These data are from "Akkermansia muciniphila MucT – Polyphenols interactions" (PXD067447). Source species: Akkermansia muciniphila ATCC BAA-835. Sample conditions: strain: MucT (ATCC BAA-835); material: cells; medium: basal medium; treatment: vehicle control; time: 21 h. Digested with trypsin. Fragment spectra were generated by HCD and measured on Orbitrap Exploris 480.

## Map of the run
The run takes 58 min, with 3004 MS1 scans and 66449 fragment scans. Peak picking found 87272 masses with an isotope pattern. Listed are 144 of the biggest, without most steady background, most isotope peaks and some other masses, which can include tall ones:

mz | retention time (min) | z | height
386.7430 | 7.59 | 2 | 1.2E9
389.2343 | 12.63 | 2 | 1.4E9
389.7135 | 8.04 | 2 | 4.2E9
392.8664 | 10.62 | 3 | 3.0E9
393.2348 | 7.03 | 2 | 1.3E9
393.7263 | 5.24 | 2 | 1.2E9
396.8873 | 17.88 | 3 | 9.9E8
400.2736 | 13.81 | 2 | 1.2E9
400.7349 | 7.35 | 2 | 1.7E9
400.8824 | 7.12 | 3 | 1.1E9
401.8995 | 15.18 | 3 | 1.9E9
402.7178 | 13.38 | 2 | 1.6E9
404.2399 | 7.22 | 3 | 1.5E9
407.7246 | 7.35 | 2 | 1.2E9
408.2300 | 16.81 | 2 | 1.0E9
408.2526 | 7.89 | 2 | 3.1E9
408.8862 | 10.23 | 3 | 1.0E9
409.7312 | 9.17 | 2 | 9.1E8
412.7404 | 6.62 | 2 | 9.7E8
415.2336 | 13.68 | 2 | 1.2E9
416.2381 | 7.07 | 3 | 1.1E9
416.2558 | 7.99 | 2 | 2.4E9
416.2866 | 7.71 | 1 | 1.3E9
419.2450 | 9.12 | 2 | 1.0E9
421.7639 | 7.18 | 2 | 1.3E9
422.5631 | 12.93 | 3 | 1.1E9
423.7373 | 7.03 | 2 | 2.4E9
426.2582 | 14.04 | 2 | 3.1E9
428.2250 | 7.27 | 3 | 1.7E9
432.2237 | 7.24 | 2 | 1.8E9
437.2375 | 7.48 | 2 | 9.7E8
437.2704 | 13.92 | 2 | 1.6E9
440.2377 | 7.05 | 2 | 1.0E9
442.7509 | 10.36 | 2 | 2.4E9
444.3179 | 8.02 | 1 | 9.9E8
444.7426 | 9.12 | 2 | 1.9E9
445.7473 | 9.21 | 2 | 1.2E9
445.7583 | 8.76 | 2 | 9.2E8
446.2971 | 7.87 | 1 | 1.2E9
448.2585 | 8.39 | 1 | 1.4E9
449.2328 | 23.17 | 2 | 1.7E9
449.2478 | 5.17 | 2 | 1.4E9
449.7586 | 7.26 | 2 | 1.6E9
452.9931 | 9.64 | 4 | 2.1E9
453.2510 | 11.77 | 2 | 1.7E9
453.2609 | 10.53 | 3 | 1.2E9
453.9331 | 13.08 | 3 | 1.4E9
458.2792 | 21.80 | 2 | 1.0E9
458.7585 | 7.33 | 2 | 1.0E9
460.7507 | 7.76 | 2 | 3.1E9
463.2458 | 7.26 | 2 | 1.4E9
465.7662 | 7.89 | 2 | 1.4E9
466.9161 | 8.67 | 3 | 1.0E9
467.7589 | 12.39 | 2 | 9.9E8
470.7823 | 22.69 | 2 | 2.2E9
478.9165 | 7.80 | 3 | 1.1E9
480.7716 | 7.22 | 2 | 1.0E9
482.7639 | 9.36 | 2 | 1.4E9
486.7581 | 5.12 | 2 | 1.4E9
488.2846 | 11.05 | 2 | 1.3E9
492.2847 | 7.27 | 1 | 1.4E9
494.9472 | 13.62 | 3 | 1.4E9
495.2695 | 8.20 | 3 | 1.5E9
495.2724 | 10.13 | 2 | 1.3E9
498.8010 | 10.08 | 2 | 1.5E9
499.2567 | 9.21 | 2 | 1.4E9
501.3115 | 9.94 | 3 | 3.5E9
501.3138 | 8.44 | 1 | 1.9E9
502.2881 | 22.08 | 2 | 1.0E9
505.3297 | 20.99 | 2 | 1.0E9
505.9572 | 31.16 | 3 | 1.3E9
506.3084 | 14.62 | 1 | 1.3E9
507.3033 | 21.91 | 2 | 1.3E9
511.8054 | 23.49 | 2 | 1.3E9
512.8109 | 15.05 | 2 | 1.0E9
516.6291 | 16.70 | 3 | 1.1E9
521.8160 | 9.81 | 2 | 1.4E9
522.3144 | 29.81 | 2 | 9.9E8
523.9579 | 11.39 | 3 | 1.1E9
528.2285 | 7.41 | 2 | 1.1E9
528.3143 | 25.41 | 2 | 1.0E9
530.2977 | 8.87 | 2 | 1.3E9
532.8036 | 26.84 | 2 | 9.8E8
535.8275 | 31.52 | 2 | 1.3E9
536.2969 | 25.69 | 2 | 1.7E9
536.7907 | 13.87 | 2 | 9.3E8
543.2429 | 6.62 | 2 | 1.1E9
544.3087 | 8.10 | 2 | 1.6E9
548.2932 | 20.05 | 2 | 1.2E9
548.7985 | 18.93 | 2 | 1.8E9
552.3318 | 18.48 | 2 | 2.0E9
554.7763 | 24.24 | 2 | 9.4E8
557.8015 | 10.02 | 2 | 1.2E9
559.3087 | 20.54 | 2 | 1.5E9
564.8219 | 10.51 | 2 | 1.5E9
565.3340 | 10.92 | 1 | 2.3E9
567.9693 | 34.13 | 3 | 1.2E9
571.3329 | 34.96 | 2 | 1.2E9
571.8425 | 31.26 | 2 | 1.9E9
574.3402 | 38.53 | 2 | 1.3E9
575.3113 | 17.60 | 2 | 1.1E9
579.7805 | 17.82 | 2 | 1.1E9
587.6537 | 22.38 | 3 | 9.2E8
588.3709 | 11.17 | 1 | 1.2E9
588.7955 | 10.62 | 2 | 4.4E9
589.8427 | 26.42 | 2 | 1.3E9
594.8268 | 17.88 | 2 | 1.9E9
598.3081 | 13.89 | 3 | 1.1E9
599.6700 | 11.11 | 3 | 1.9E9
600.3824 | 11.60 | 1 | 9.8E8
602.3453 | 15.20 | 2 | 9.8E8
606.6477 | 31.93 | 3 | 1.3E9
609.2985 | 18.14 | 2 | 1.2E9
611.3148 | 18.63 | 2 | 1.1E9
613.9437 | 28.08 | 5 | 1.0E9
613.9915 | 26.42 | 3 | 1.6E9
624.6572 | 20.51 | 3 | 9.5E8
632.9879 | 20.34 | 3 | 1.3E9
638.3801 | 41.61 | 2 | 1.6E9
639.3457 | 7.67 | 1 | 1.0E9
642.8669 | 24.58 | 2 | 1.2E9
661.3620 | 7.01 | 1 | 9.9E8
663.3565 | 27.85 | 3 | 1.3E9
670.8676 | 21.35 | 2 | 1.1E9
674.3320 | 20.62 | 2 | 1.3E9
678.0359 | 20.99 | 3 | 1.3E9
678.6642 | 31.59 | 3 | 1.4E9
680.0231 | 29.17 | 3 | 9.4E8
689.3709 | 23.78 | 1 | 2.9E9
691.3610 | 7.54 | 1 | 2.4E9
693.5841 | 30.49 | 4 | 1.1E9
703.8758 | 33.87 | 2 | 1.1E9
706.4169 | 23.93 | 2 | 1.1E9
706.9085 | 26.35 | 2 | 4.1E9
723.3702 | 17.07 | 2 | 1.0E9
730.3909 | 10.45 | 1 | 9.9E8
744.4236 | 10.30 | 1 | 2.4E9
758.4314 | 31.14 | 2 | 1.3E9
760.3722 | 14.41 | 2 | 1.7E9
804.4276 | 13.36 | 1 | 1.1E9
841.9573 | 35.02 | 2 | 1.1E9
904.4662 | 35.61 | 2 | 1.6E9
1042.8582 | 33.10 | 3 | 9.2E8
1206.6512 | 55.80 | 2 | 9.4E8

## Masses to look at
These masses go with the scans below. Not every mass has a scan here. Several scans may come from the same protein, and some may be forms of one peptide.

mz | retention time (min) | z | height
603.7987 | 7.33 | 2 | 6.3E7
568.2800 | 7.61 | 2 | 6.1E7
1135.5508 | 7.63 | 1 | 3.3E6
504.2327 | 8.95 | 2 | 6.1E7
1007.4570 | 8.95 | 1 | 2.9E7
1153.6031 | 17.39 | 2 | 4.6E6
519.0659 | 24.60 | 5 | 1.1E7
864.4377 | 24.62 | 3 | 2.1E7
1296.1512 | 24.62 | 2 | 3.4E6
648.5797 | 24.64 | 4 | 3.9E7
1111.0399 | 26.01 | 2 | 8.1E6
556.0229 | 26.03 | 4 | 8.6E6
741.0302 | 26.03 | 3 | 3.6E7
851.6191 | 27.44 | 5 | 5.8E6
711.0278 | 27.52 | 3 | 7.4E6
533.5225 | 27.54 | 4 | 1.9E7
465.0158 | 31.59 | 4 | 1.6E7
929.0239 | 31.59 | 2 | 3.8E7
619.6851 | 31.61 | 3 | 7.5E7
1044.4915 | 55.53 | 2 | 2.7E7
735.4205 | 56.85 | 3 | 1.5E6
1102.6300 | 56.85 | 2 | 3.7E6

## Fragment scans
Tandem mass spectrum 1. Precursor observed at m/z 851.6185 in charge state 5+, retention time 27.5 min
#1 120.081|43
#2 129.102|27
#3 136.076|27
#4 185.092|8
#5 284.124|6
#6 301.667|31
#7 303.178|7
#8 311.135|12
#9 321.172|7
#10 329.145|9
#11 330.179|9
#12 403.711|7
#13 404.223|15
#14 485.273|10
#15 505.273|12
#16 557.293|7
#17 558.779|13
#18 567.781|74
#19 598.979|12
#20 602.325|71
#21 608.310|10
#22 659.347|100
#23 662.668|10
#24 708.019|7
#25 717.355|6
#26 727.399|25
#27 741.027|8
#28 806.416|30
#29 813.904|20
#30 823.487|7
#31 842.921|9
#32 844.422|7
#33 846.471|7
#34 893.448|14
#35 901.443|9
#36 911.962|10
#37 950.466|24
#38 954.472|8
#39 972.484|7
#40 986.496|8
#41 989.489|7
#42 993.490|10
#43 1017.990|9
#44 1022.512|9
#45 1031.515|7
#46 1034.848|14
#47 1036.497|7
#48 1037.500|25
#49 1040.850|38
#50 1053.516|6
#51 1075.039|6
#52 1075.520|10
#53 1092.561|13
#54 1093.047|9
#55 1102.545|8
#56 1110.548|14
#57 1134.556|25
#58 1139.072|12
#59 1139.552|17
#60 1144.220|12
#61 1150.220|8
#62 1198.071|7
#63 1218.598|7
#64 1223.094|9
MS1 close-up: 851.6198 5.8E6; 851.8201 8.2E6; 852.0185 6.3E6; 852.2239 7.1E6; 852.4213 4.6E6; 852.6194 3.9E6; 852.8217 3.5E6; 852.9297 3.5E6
Best match: LEKGEGLPQYMKDHPVYYAGPAKTPEGYPSGSFGPTTAGR
P(correct): 99%
Protein: Fumarate hydratase class I (Amuc_2144, B2UPS4)
Annotated peaks: Imm-F = 120.081 | Imm-Y = 136.076 | int PS = 185.092 | int PEG = 284.124 | y6(2+) = 301.667 | y3 = 303.178 | y7-18(2+) = 321.172 | int PSGS = 329.145 | y7(2+) = 330.179 | y8(2+) = 403.711 | y4 = 404.223 | y5 = 505.273 | b5 = 557.293 | y12-18(2+) = 558.779 | y12(2+) = 567.781 | y6 = 602.325 | b16(3+) = 608.310 | y7 = 659.347 | b17(3+) = 662.668 | b7 = 727.399 | y8 = 806.416 | b14(2+) = 813.904 | y25(3+) = 844.422 | y9 = 893.448 | b16(2+) = 911.962 | y10 = 950.466 | b27(3+) = 986.496 | y20(2+) = 989.489 | b17(2+) = 993.490 | y21(2+) = 1017.990 | y11 = 1037.500 | b28(3+) = 1040.850 | y22(2+) = 1053.516 | b19(2+) = 1110.548 | y12 = 1134.556 | y32(3+) = 1144.220 | b32(3+) = 1150.220 | b22(2+) = 1223.094

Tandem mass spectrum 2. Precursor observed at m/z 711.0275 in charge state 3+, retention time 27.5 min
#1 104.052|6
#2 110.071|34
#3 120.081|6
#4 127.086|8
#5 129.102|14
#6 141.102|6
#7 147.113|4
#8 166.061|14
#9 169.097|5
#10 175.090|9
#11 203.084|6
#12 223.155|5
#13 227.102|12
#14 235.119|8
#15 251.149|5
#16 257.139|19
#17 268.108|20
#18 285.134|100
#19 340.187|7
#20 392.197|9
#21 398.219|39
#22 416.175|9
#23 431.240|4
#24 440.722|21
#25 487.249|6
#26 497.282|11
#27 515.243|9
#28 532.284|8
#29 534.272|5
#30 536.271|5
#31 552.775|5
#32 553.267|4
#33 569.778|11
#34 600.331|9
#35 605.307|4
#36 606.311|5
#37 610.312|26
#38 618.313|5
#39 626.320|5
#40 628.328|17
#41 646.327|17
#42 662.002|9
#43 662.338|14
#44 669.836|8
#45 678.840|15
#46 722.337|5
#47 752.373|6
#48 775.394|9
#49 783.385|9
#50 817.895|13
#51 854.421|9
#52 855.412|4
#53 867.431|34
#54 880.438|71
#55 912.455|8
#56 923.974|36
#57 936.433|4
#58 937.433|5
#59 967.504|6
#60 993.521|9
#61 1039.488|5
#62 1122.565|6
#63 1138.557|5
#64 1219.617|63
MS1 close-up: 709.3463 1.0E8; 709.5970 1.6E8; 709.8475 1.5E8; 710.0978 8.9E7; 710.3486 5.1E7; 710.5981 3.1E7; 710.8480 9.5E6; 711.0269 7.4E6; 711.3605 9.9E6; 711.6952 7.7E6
Best match: FHIVMFHPEIPHNTGAAGR
P(correct): 99%
Protein: Putative tRNA (cytidine(34)-2'-O)-methyltransferase (Amuc_1574, B2ULK7)
Annotated peaks: Imm-M = 104.052 | Imm-H = 110.071 | Imm-F = 120.081 | int HI-28 = 223.155 | int PE = 227.102 | int HP = 235.119 | int HI = 251.149 | a2 = 257.139 | b2 = 285.134 | int PEI = 340.187 | y8(2+) = 392.197 | b3 = 398.219 | int MFH = 416.175 | y5 = 431.240 | y9(2+) = 440.722 | b4 = 497.282 | int VMFH = 515.243 | y6 = 532.284 | y11-17(2+) = 553.267 | b9(2+) = 569.778 | a5 = 600.331 | y12(2+) = 610.312 | b10(2+) = 626.320 | b5 = 628.328 | y7 = 646.327 | y18(3+) = 662.002 | y18(3+)+i = 662.338 | y13-18(2+) = 669.836 | y13(2+) = 678.840 | y14(2+) = 752.373 | b6 = 775.394 | y8 = 783.385 | y15(2+) = 817.895 | y16(2+) = 867.431 | y9 = 880.438 | b7 = 912.455 | y17(2+) = 923.974 | y10 = 993.521 | y11 = 1122.565 | b9 = 1138.557 | y12 = 1219.617

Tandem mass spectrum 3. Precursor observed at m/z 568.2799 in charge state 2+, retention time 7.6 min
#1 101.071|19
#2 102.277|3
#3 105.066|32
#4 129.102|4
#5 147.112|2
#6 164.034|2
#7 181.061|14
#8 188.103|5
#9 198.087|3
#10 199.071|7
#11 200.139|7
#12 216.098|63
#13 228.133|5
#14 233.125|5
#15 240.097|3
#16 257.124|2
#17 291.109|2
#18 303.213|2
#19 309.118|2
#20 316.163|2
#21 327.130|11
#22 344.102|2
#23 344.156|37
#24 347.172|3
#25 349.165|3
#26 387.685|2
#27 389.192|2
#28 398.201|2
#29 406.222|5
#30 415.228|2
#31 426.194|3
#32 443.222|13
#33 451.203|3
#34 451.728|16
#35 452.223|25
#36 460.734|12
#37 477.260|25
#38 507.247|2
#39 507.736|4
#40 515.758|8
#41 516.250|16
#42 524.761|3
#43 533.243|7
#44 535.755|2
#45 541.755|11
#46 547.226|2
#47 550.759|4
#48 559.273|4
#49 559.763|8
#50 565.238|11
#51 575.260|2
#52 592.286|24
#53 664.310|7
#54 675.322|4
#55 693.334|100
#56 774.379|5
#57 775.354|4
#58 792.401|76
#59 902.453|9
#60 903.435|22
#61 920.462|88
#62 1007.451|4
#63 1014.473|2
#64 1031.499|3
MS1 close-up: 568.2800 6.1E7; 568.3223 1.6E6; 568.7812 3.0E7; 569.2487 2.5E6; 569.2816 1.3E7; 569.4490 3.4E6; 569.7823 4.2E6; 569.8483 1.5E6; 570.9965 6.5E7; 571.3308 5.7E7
Best match: SQQVTDACRK
P(correct): 99%
Protein: Fumarate hydratase class I (Amuc_2144, B2UPS4)
Annotated peaks: Imm-Q = 101.071 | y1-18 = 129.102 | y1 = 147.112 | a2 = 188.103 | b2-18 = 198.087 | b2-17 = 199.071 | int QV-28 = 200.139 | b2 = 216.098 | int QV = 228.133 | int QQ = 257.124 | y2 = 303.213 | a3 = 316.163 | b3-17 = 327.130 | b3 = 344.156 | y6(2+) = 347.172 | y3-17 = 389.192 | y3 = 406.222 | a4 = 415.228 | b4-17 = 426.194 | b4 = 443.222 | y8-18(2+) = 451.728 | y8-17(2+) = 452.223 | y8(2+) = 460.734 | y4 = 477.260 | y9-18(2+) = 515.758 | y9-17(2+) = 516.250 | y9(2+) = 524.761 | precursor-18(2+) = 559.273 | precursor-17(2+) = 559.763 | y5-17 = 575.260 | y5 = 592.286 | y6-18 = 675.322 | y6 = 693.334 | y7 = 792.401 | y8-18 = 902.453 | y8-17 = 903.435 | y8 = 920.462 | y9-17 = 1031.499

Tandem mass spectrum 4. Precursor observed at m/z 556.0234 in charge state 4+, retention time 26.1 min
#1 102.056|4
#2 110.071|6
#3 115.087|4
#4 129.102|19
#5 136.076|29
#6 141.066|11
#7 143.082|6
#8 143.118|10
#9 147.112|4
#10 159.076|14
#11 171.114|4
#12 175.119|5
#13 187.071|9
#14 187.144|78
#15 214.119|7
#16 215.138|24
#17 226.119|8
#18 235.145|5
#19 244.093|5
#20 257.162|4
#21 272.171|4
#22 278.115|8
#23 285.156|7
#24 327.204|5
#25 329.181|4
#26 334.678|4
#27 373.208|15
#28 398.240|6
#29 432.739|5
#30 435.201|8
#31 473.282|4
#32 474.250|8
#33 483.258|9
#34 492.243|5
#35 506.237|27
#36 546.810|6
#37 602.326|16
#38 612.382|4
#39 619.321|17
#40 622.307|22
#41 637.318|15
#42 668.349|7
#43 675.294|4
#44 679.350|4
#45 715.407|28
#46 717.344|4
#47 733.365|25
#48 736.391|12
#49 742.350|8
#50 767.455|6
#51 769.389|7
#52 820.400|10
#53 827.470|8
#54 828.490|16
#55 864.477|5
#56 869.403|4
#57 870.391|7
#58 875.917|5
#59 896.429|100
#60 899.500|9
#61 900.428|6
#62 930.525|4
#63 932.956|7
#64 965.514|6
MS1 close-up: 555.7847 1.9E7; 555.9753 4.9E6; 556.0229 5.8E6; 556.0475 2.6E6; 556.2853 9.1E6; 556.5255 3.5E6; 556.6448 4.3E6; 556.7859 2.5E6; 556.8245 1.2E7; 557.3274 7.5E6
Best match: GEGLPQYMKDHPVYYAGPAK
P(correct): 90%
Protein: Fumarate hydratase class I (Amuc_2144, B2UPS4)
Annotated peaks: Imm-E = 102.056 | Imm-H = 110.071 | y1-18 = 129.102 | Imm-Y = 136.076 | y1 = 147.112 | a2 = 159.076 | b2 = 187.071 | b3 = 244.093 | y9(2+) = 483.258 | y16(3+) = 622.307 | y7 = 769.389 | y14(2+) = 820.400 | y15-17(2+) = 875.917 | y16(2+) = 932.956 | y9 = 965.514
Likely interfering peptide: AAAALIEANIR (2+), giving b2 = 143.082 | y1 = 175.119 | b3 = 214.119 | b4 = 285.156 | b5 = 398.240 | y4 = 473.282 | y5 = 602.326 | y6 = 715.407 | y7 = 828.490

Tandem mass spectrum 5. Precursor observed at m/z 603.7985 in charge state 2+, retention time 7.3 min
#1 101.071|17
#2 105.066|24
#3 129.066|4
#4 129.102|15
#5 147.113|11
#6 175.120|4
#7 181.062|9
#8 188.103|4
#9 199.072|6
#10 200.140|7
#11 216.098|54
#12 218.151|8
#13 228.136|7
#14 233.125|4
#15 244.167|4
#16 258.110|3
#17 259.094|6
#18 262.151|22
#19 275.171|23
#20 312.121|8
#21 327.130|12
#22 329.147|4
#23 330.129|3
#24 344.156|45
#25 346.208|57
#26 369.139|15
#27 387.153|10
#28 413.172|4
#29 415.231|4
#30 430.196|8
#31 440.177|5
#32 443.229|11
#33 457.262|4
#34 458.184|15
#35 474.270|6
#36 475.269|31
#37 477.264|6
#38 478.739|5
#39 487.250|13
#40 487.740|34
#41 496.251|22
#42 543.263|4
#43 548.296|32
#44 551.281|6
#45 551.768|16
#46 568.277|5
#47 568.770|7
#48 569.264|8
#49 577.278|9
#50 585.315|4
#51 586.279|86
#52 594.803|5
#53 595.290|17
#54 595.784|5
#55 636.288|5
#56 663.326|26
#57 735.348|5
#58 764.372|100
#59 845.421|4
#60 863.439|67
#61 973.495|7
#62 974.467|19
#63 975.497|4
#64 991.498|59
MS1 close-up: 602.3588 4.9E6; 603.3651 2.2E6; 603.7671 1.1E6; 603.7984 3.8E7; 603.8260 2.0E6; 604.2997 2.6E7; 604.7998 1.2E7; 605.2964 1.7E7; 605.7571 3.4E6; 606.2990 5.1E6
Against scan 3, this peptide measures about 71.04 Da heavier. The peaks in common include that scan's b2, b3, b4 and y1. Shifted by that mass: that scan's y3 to 477.264, y4 to 548.296, y5 to 663.326, y6 to 764.372, y7 to 863.439.
Best match: SQQVTDAC[Propionamide]RK
P(correct): 70%
Also possible: anything else, probability 30%
Protein: Fumarate hydratase class I (Amuc_2144, B2UPS4), if the peptide is right
Annotated peaks: Imm-Q = 101.071 | y1-18 = 129.102 | y1 = 147.113 | a2 = 188.103 | b2-17 = 199.072 | int QV-28 = 200.140 | b2 = 216.098 | int QV = 228.136 | b3-17 = 327.130 | b3 = 344.156 | a4 = 415.231 | b4 = 443.229 | y3 = 477.264 | y8-18(2+) = 487.250 | y8-17(2+) = 487.740 | y8(2+) = 496.251 | y4 = 548.296 | y9-18(2+) = 551.281 | y9-17(2+) = 551.768 | precursor-17(2+) = 595.290 | y5 = 663.326 | y6 = 764.372 | y7-18 = 845.421 | y7 = 863.439 | y8-18 = 973.495 | y8-17 = 974.467 | y8 = 991.498

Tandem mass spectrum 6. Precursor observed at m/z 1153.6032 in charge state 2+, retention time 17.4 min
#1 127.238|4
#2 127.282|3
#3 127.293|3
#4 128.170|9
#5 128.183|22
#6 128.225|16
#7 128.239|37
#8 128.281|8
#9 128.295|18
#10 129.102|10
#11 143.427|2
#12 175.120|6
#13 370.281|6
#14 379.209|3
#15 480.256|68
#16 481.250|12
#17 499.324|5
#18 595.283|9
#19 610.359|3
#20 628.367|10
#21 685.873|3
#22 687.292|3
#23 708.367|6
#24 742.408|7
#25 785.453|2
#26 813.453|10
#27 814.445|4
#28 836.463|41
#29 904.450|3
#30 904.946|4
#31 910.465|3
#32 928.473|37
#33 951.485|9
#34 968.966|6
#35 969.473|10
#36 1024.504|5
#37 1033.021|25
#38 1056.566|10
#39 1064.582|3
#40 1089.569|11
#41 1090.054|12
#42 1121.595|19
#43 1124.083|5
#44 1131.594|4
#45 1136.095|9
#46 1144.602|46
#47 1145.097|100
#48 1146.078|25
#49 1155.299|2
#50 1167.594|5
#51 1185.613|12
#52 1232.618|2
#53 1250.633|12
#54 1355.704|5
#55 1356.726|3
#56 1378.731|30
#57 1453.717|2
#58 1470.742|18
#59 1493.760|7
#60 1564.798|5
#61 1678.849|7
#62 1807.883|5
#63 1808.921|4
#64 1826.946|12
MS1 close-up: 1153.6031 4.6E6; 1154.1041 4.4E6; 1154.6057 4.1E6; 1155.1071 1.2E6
Best match: not identified

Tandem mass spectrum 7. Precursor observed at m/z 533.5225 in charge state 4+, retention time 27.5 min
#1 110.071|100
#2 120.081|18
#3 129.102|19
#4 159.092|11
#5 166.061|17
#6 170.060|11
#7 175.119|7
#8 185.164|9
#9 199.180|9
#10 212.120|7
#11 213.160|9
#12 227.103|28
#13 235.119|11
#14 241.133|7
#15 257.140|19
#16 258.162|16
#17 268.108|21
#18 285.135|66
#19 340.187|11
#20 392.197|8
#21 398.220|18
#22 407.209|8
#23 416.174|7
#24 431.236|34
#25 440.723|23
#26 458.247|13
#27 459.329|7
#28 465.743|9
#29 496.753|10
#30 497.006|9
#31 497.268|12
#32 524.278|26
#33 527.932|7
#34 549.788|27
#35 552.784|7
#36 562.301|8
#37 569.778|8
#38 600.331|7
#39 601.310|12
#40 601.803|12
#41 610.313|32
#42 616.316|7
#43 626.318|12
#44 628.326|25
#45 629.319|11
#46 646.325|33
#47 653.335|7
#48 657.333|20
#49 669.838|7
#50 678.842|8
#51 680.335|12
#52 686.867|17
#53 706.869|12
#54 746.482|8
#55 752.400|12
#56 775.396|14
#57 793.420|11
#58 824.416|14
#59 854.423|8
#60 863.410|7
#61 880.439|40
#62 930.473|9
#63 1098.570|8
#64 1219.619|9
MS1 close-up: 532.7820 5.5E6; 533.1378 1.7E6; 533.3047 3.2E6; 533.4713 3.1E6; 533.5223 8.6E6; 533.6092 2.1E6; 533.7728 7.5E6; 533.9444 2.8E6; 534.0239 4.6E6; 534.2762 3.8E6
Same neutral mass as scan 2, at another charge and at about the same time. Shared peaks include scan 2's y5, y7, y8(2+), y9, y9(2+), y12, y12(2+) and y13(2+).
Best match: FHIVMFHPEIPHNTGAAGR
P(correct): 99%
Protein: Putative tRNA (cytidine(34)-2'-O)-methyltransferase (Amuc_1574, B2ULK7)
Annotated peaks: Imm-H = 110.071 | Imm-F = 120.081 | y1 = 175.119 | int IV-28 = 185.164 | int IV = 213.160 | int PE = 227.103 | int HP = 235.119 | a2 = 257.140 | b2 = 285.135 | int PEI = 340.187 | y8(2+) = 392.197 | b3 = 398.220 | y12(3+) = 407.209 | int MFH = 416.174 | y5 = 431.236 | y9(2+) = 440.723 | y18(4+) = 496.753 | y18(4+)+i = 497.006 | y10(2+) = 497.268 | y11-18(2+) = 552.784 | b9(2+) = 569.778 | a5 = 600.331 | y12-18(2+) = 601.310 | y12-17(2+) = 601.803 | y12(2+) = 610.313 | y17(3+) = 616.316 | b10(2+) = 626.318 | b5 = 628.326 | y7 = 646.325 | y13-18(2+) = 669.838 | y13(2+) = 678.842 | b6 = 775.396 | y9-17 = 863.410 | y9 = 880.439 | y12 = 1219.619
Likely interfering peptide: WVTNPAHIEQTFR (3+), giving y5 = 680.335 | y6 = 793.420 | y7 = 930.473 | y9 = 1098.570

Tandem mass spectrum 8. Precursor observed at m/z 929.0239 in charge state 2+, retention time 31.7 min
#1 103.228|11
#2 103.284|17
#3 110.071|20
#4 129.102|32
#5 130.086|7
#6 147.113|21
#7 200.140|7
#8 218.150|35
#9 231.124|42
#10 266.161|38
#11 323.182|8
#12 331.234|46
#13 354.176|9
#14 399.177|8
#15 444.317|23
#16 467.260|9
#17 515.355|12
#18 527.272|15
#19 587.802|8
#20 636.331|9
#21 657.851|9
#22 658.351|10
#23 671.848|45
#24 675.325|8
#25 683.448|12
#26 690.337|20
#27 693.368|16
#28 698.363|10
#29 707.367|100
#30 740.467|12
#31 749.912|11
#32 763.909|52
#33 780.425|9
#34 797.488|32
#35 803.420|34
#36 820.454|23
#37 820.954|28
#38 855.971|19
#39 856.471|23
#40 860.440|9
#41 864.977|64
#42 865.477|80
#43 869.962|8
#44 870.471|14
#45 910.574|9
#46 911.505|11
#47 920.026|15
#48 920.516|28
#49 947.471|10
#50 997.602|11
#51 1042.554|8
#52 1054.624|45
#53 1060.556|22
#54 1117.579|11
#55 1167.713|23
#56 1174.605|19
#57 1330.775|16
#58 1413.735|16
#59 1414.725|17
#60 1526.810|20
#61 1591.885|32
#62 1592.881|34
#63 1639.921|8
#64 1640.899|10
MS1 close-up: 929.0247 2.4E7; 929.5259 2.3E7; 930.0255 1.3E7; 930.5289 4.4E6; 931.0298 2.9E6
Best match: KHGGFYLGSIGGPAAILAK
P(correct): 99%
Protein: Fumarate hydratase class I (Amuc_2144, B2UPS4)
Annotated peaks: Imm-H = 110.071 | y1-18 = 129.102 | y1-17 = 130.086 | y1 = 147.113 | y2-18 = 200.140 | y2 = 218.150 | b2 = 266.161 | b3 = 323.182 | y3 = 331.234 | int HGGF = 399.177 | y4 = 444.317 | y5 = 515.355 | b5 = 527.272 | b12(2+) = 587.802 | b13(2+) = 636.331 | b14(2+) = 671.848 | y7 = 683.448 | b6 = 690.337 | b15-18(2+) = 698.363 | b15(2+) = 707.367 | y8 = 740.467 | b16(2+) = 763.909 | y9 = 797.488 | b7 = 803.420 | b17(2+) = 820.454 | b17(2+)+i = 820.954 | b18(2+) = 855.971 | b18(2+)+i = 856.471 | b8 = 860.440 | y18(2+) = 864.977 | y18(2+)+i = 865.477 | y10 = 910.574 | precursor-18(2+) = 920.026 | precursor-17(2+) = 920.516 | b9 = 947.471 | y11 = 997.602 | b10-18 = 1042.554 | y12 = 1054.624 | b10 = 1060.556 | b11 = 1117.579 | y13 = 1167.713 | b12 = 1174.605 | y14 = 1330.775 | b15 = 1413.735 | b16 = 1526.810 | y17 = 1591.885 | y17+i = 1592.881

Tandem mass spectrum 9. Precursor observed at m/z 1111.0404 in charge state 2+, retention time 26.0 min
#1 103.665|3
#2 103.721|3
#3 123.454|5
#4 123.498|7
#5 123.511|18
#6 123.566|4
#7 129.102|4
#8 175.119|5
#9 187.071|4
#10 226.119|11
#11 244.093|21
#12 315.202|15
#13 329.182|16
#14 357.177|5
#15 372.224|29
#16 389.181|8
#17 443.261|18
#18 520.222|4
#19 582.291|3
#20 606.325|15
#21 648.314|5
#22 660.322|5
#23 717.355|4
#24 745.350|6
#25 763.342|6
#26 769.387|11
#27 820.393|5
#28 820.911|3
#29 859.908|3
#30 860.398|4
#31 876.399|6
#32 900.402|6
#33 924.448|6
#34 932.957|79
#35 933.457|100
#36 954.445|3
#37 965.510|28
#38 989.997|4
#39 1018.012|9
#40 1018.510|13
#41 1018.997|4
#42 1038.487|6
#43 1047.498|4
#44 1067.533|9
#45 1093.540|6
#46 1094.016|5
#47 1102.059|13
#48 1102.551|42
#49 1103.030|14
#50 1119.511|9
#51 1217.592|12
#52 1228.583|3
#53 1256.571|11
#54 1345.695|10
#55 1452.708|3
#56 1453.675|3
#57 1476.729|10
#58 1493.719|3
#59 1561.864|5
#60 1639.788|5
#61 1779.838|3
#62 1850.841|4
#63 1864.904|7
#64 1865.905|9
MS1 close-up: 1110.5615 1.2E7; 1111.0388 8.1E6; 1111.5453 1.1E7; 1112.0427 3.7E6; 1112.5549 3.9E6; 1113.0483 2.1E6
The same neutral mass as scan 4, at another charge and at about the same time. The peaks in common include that scan's b2, b3, y7, y9, y14(2+) and y16(2+).
Best match: GEGLPQYMKDHPVYYAGPAK
P(correct): 99%
Protein: Fumarate hydratase class I (Amuc_2144, B2UPS4)
Annotated peaks: y1-18 = 129.102 | b2 = 187.071 | int PQ = 226.119 | b3 = 244.093 | y3 = 315.202 | a4 = 329.182 | b4 = 357.177 | y4 = 372.224 | int PQY = 389.181 | y5 = 443.261 | int PQYM = 520.222 | b6 = 582.291 | y6 = 606.325 | int PQYMK = 648.314 | a7 = 717.355 | b7 = 745.350 | int PQYMKD = 763.342 | y7 = 769.387 | y14(2+) = 820.393 | b8 = 876.399 | y16-17(2+) = 924.448 | y16(2+) = 932.957 | y16(2+)+i = 933.457 | y9 = 965.510 | y18(2+) = 1018.012 | y18(2+)+i = 1018.510 | b10 = 1119.511 | y11 = 1217.592 | a11 = 1228.583 | b11 = 1256.571 | y12 = 1345.695 | b13 = 1452.708 | y13 = 1476.729 | y14 = 1639.788 | y16 = 1864.904 | y16+i = 1865.905

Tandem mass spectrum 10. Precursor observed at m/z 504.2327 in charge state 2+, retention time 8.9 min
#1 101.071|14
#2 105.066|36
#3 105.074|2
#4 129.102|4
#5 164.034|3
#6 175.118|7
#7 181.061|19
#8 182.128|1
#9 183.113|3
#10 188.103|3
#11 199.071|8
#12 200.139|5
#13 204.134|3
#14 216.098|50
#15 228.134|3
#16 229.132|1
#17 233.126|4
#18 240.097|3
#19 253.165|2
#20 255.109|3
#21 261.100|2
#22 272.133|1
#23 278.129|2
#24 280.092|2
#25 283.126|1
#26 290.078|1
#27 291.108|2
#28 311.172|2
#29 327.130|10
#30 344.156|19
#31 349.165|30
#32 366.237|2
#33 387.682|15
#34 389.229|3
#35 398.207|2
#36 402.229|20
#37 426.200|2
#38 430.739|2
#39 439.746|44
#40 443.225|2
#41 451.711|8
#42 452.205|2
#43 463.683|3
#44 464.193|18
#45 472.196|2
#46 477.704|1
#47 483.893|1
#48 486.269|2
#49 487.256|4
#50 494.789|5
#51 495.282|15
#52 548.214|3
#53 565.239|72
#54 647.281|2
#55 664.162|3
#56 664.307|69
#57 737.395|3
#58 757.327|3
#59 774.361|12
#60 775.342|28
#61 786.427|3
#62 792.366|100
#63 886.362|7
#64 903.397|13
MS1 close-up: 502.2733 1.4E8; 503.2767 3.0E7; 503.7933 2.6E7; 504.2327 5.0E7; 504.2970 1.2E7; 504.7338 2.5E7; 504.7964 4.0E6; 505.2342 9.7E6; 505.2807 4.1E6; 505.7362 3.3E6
Relative to scan 3, this peptide measures about 128.09 Da lighter. Shared peaks include scan 3's b2, b3 and b4. Shifted by that mass: scan 3's y2 to 175.118 (y1 here), y3 to 278.129 (y2 here), y4 to 349.165 (y3 here), y5 to 464.193 (y4 here), y6 to 565.239 (y5 here).
Best match: SQQVTDACR
P(correct): 99%
Protein: Fumarate hydratase class I (Amuc_2144, B2UPS4)
Annotated peaks: Imm-Q = 101.071 | y1 = 175.118 | a2 = 188.103 | b2-17 = 199.071 | int QV-28 = 200.139 | b2 = 216.098 | int QV = 228.134 | y2-17 = 261.100 | y2 = 278.129 | y5(2+) = 283.126 | int DAC = 290.078 | b3-17 = 327.130 | b3 = 344.156 | y3 = 349.165 | y7-18(2+) = 387.682 | b4-17 = 426.200 | b4 = 443.225 | y8-18(2+) = 451.711 | y8-17(2+) = 452.205 | y4 = 464.193 | y5-17 = 548.214 | y5 = 565.239 | y6-17 = 647.281 | y6 = 664.307 | y7-18 = 774.361 | y7-17 = 775.342 | y7 = 792.366 | y8-17 = 903.397

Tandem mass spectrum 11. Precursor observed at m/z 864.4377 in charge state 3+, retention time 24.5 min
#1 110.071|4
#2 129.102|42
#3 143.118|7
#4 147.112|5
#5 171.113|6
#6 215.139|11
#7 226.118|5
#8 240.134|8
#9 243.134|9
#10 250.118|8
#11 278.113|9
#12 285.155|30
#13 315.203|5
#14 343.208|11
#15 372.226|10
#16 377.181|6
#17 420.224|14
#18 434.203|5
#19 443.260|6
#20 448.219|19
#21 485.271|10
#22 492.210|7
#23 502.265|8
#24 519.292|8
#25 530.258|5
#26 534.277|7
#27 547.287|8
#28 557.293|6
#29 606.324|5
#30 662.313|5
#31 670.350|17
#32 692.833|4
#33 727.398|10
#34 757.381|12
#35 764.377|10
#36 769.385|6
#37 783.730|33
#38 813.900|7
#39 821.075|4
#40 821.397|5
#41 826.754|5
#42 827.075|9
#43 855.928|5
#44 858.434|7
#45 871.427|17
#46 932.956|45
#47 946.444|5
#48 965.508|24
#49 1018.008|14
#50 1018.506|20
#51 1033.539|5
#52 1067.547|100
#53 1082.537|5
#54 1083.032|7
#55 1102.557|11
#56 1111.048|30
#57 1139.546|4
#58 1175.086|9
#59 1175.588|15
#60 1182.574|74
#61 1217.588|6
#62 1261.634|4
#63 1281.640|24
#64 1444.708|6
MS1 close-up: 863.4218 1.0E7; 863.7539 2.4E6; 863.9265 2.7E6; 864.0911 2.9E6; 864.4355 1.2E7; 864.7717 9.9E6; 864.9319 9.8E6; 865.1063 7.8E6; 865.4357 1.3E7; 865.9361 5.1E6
Relative to scan 9, this peptide measures about 370.23 Da heavier. Recurring here: scan 9's y4, y5, y6, y7, y9, y11, y16(2+) and y18(2+). Moved by the same mass: that scan's b2 to 557.293 (b5 here), b4 to 727.398 (b7 here).
Best match: LEKGEGLPQYMKDHPVYYAGPAK
P(correct): 99%
Protein: Fumarate hydratase class I (Amuc_2144, B2UPS4)
Annotated peaks: Imm-H = 110.071 | y1-18 = 129.102 | y1 = 147.112 | a2 = 215.139 | int AGP = 226.118 | b2 = 243.134 | y3 = 315.203 | y4 = 372.226 | y5 = 443.260 | int LPQY = 502.265 | b5 = 557.293 | y6 = 606.324 | b7 = 727.398 | y7 = 769.385 | y21(3+) = 783.730 | b14(2+) = 813.900 | precursor-18(3+) = 858.434 | y16(2+) = 932.956 | y9 = 965.508 | y18(2+) = 1018.008 | y18(2+)+i = 1018.506 | y19(2+) = 1082.537 | y19(2+)+i = 1083.032 | y10 = 1102.557 | y20(2+) = 1111.048 | y21(2+) = 1175.086 | y21(2+)+i = 1175.588 | y11 = 1217.588
Likely interfering peptide: GINYVDPVNSPETPAR (2+), giving b2 = 171.113 | b3 = 285.155 | y3 = 343.208 | b4 = 448.219 | b5 = 547.287 | b6 = 662.313 | y6 = 670.350 | y7 = 757.381 | y8 = 871.427 | y10 = 1067.547 | y11 = 1182.574 | y12 = 1281.640 | y13 = 1444.708

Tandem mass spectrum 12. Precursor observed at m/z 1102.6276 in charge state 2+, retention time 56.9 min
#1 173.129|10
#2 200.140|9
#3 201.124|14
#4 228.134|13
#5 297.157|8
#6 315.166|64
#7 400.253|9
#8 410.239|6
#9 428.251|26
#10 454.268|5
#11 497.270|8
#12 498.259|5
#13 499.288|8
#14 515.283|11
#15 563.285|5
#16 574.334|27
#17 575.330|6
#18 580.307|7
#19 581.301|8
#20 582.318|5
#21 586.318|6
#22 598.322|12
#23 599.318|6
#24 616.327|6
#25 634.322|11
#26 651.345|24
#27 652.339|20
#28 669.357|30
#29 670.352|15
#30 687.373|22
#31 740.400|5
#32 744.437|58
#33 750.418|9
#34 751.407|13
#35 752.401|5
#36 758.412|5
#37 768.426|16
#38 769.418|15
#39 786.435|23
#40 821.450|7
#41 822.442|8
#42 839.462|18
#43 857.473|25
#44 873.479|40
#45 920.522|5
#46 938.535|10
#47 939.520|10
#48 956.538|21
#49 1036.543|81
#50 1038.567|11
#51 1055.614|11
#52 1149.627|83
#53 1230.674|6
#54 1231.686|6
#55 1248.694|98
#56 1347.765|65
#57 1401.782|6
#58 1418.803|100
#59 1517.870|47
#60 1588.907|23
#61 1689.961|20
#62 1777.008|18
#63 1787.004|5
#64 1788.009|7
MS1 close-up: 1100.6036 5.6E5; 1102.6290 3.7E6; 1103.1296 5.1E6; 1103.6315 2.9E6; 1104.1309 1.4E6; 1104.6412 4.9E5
Best match: SLNLSTAVAVVLYEGLRQTGI
P(correct): 90%
Protein: Putative tRNA (cytidine(34)-2'-O)-methyltransferase (Amuc_1574, B2ULK7)
Annotated peaks: a2 = 173.129 | int LN-28 = 200.140 | b2 = 201.124 | int LN = 228.134 | b3-18 = 297.157 | b3 = 315.166 | a4 = 400.253 | b4-18 = 410.239 | b4 = 428.251 | b5-18 = 497.270 | b5-17 = 498.259 | b5 = 515.283 | y5 = 574.334 | b6-18 = 598.322 | b6 = 616.327 | b7-18 = 669.357 | b7 = 687.373 | y7 = 744.437 | b8-18 = 768.426 | b8 = 786.435 | b9-18 = 839.462 | b9 = 857.473 | y8 = 873.479 | b10-18 = 938.535 | b10-17 = 939.520 | b10 = 956.538 | y9 = 1036.543 | b11 = 1055.614 | y10 = 1149.627 | y11-18 = 1230.674 | y11-18+i = 1231.686 | y11 = 1248.694 | y12 = 1347.765 | y13-17 = 1401.782 | y13 = 1418.803 | y14 = 1517.870 | y15 = 1588.907 | y16 = 1689.961 | b17 = 1787.004 | b17+i = 1788.009

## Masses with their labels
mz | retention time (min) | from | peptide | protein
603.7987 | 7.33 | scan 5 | SQQVTDAC[Propionamide]RK (uncertain) | Fumarate hydratase class I (B2UPS4), if the peptide is right
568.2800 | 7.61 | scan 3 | SQQVTDACRK | Fumarate hydratase class I (B2UPS4)
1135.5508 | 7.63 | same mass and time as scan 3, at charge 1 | SQQVTDACRK | Fumarate hydratase class I (B2UPS4)
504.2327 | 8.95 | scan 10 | SQQVTDACR | Fumarate hydratase class I (B2UPS4)
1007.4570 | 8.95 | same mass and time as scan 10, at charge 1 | SQQVTDACR | Fumarate hydratase class I (B2UPS4)
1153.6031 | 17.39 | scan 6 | not assigned | -
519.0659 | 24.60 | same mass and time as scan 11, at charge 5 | LEKGEGLPQYMKDHPVYYAGPAK | Fumarate hydratase class I (B2UPS4)
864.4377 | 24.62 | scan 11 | LEKGEGLPQYMKDHPVYYAGPAK | Fumarate hydratase class I (B2UPS4)
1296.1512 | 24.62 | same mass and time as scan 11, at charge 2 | LEKGEGLPQYMKDHPVYYAGPAK | Fumarate hydratase class I (B2UPS4)
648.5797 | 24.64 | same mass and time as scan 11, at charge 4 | LEKGEGLPQYMKDHPVYYAGPAK | Fumarate hydratase class I (B2UPS4)
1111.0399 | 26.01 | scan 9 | GEGLPQYMKDHPVYYAGPAK | Fumarate hydratase class I (B2UPS4)
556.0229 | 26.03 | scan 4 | GEGLPQYMKDHPVYYAGPAK | Fumarate hydratase class I (B2UPS4)
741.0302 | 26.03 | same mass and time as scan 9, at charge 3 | GEGLPQYMKDHPVYYAGPAK | Fumarate hydratase class I (B2UPS4)
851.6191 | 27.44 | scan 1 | LEKGEGLPQYMKDHPVYYAGPAKTPEGYPSGSFGPTTAGR | Fumarate hydratase class I (B2UPS4)
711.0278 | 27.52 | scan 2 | FHIVMFHPEIPHNTGAAGR | Putative tRNA (cytidine(34)-2'-O)-methyltransferase (B2ULK7)
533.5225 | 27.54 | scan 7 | FHIVMFHPEIPHNTGAAGR | Putative tRNA (cytidine(34)-2'-O)-methyltransferase (B2ULK7)
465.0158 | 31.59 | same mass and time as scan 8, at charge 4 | KHGGFYLGSIGGPAAILAK | Fumarate hydratase class I (B2UPS4)
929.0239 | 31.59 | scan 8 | KHGGFYLGSIGGPAAILAK | Fumarate hydratase class I (B2UPS4)
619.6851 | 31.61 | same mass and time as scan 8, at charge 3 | KHGGFYLGSIGGPAAILAK | Fumarate hydratase class I (B2UPS4)
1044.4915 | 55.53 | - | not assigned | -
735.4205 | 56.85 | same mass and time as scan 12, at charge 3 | SLNLSTAVAVVLYEGLRQTGI | Putative tRNA (cytidine(34)-2'-O)-methyltransferase (B2ULK7)
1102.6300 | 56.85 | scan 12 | SLNLSTAVAVVLYEGLRQTGI | Putative tRNA (cytidine(34)-2'-O)-methyltransferase (B2ULK7)

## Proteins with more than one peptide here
- Scans 1, 3, 4, 8, 9, 10 and 11: 6 peptides of Fumarate hydratase class I (Amuc_2144, B2UPS4). These scans cover residues 403-442 and 466-493 of its 548 residues. Scan 5 may belong here too.
- Scans 2, 7 and 12: 2 peptides of Putative tRNA (cytidine(34)-2'-O)-methyltransferase (Amuc_1574, B2ULK7). These scans cover residues 5-23 and 134-154 of its 154 residues.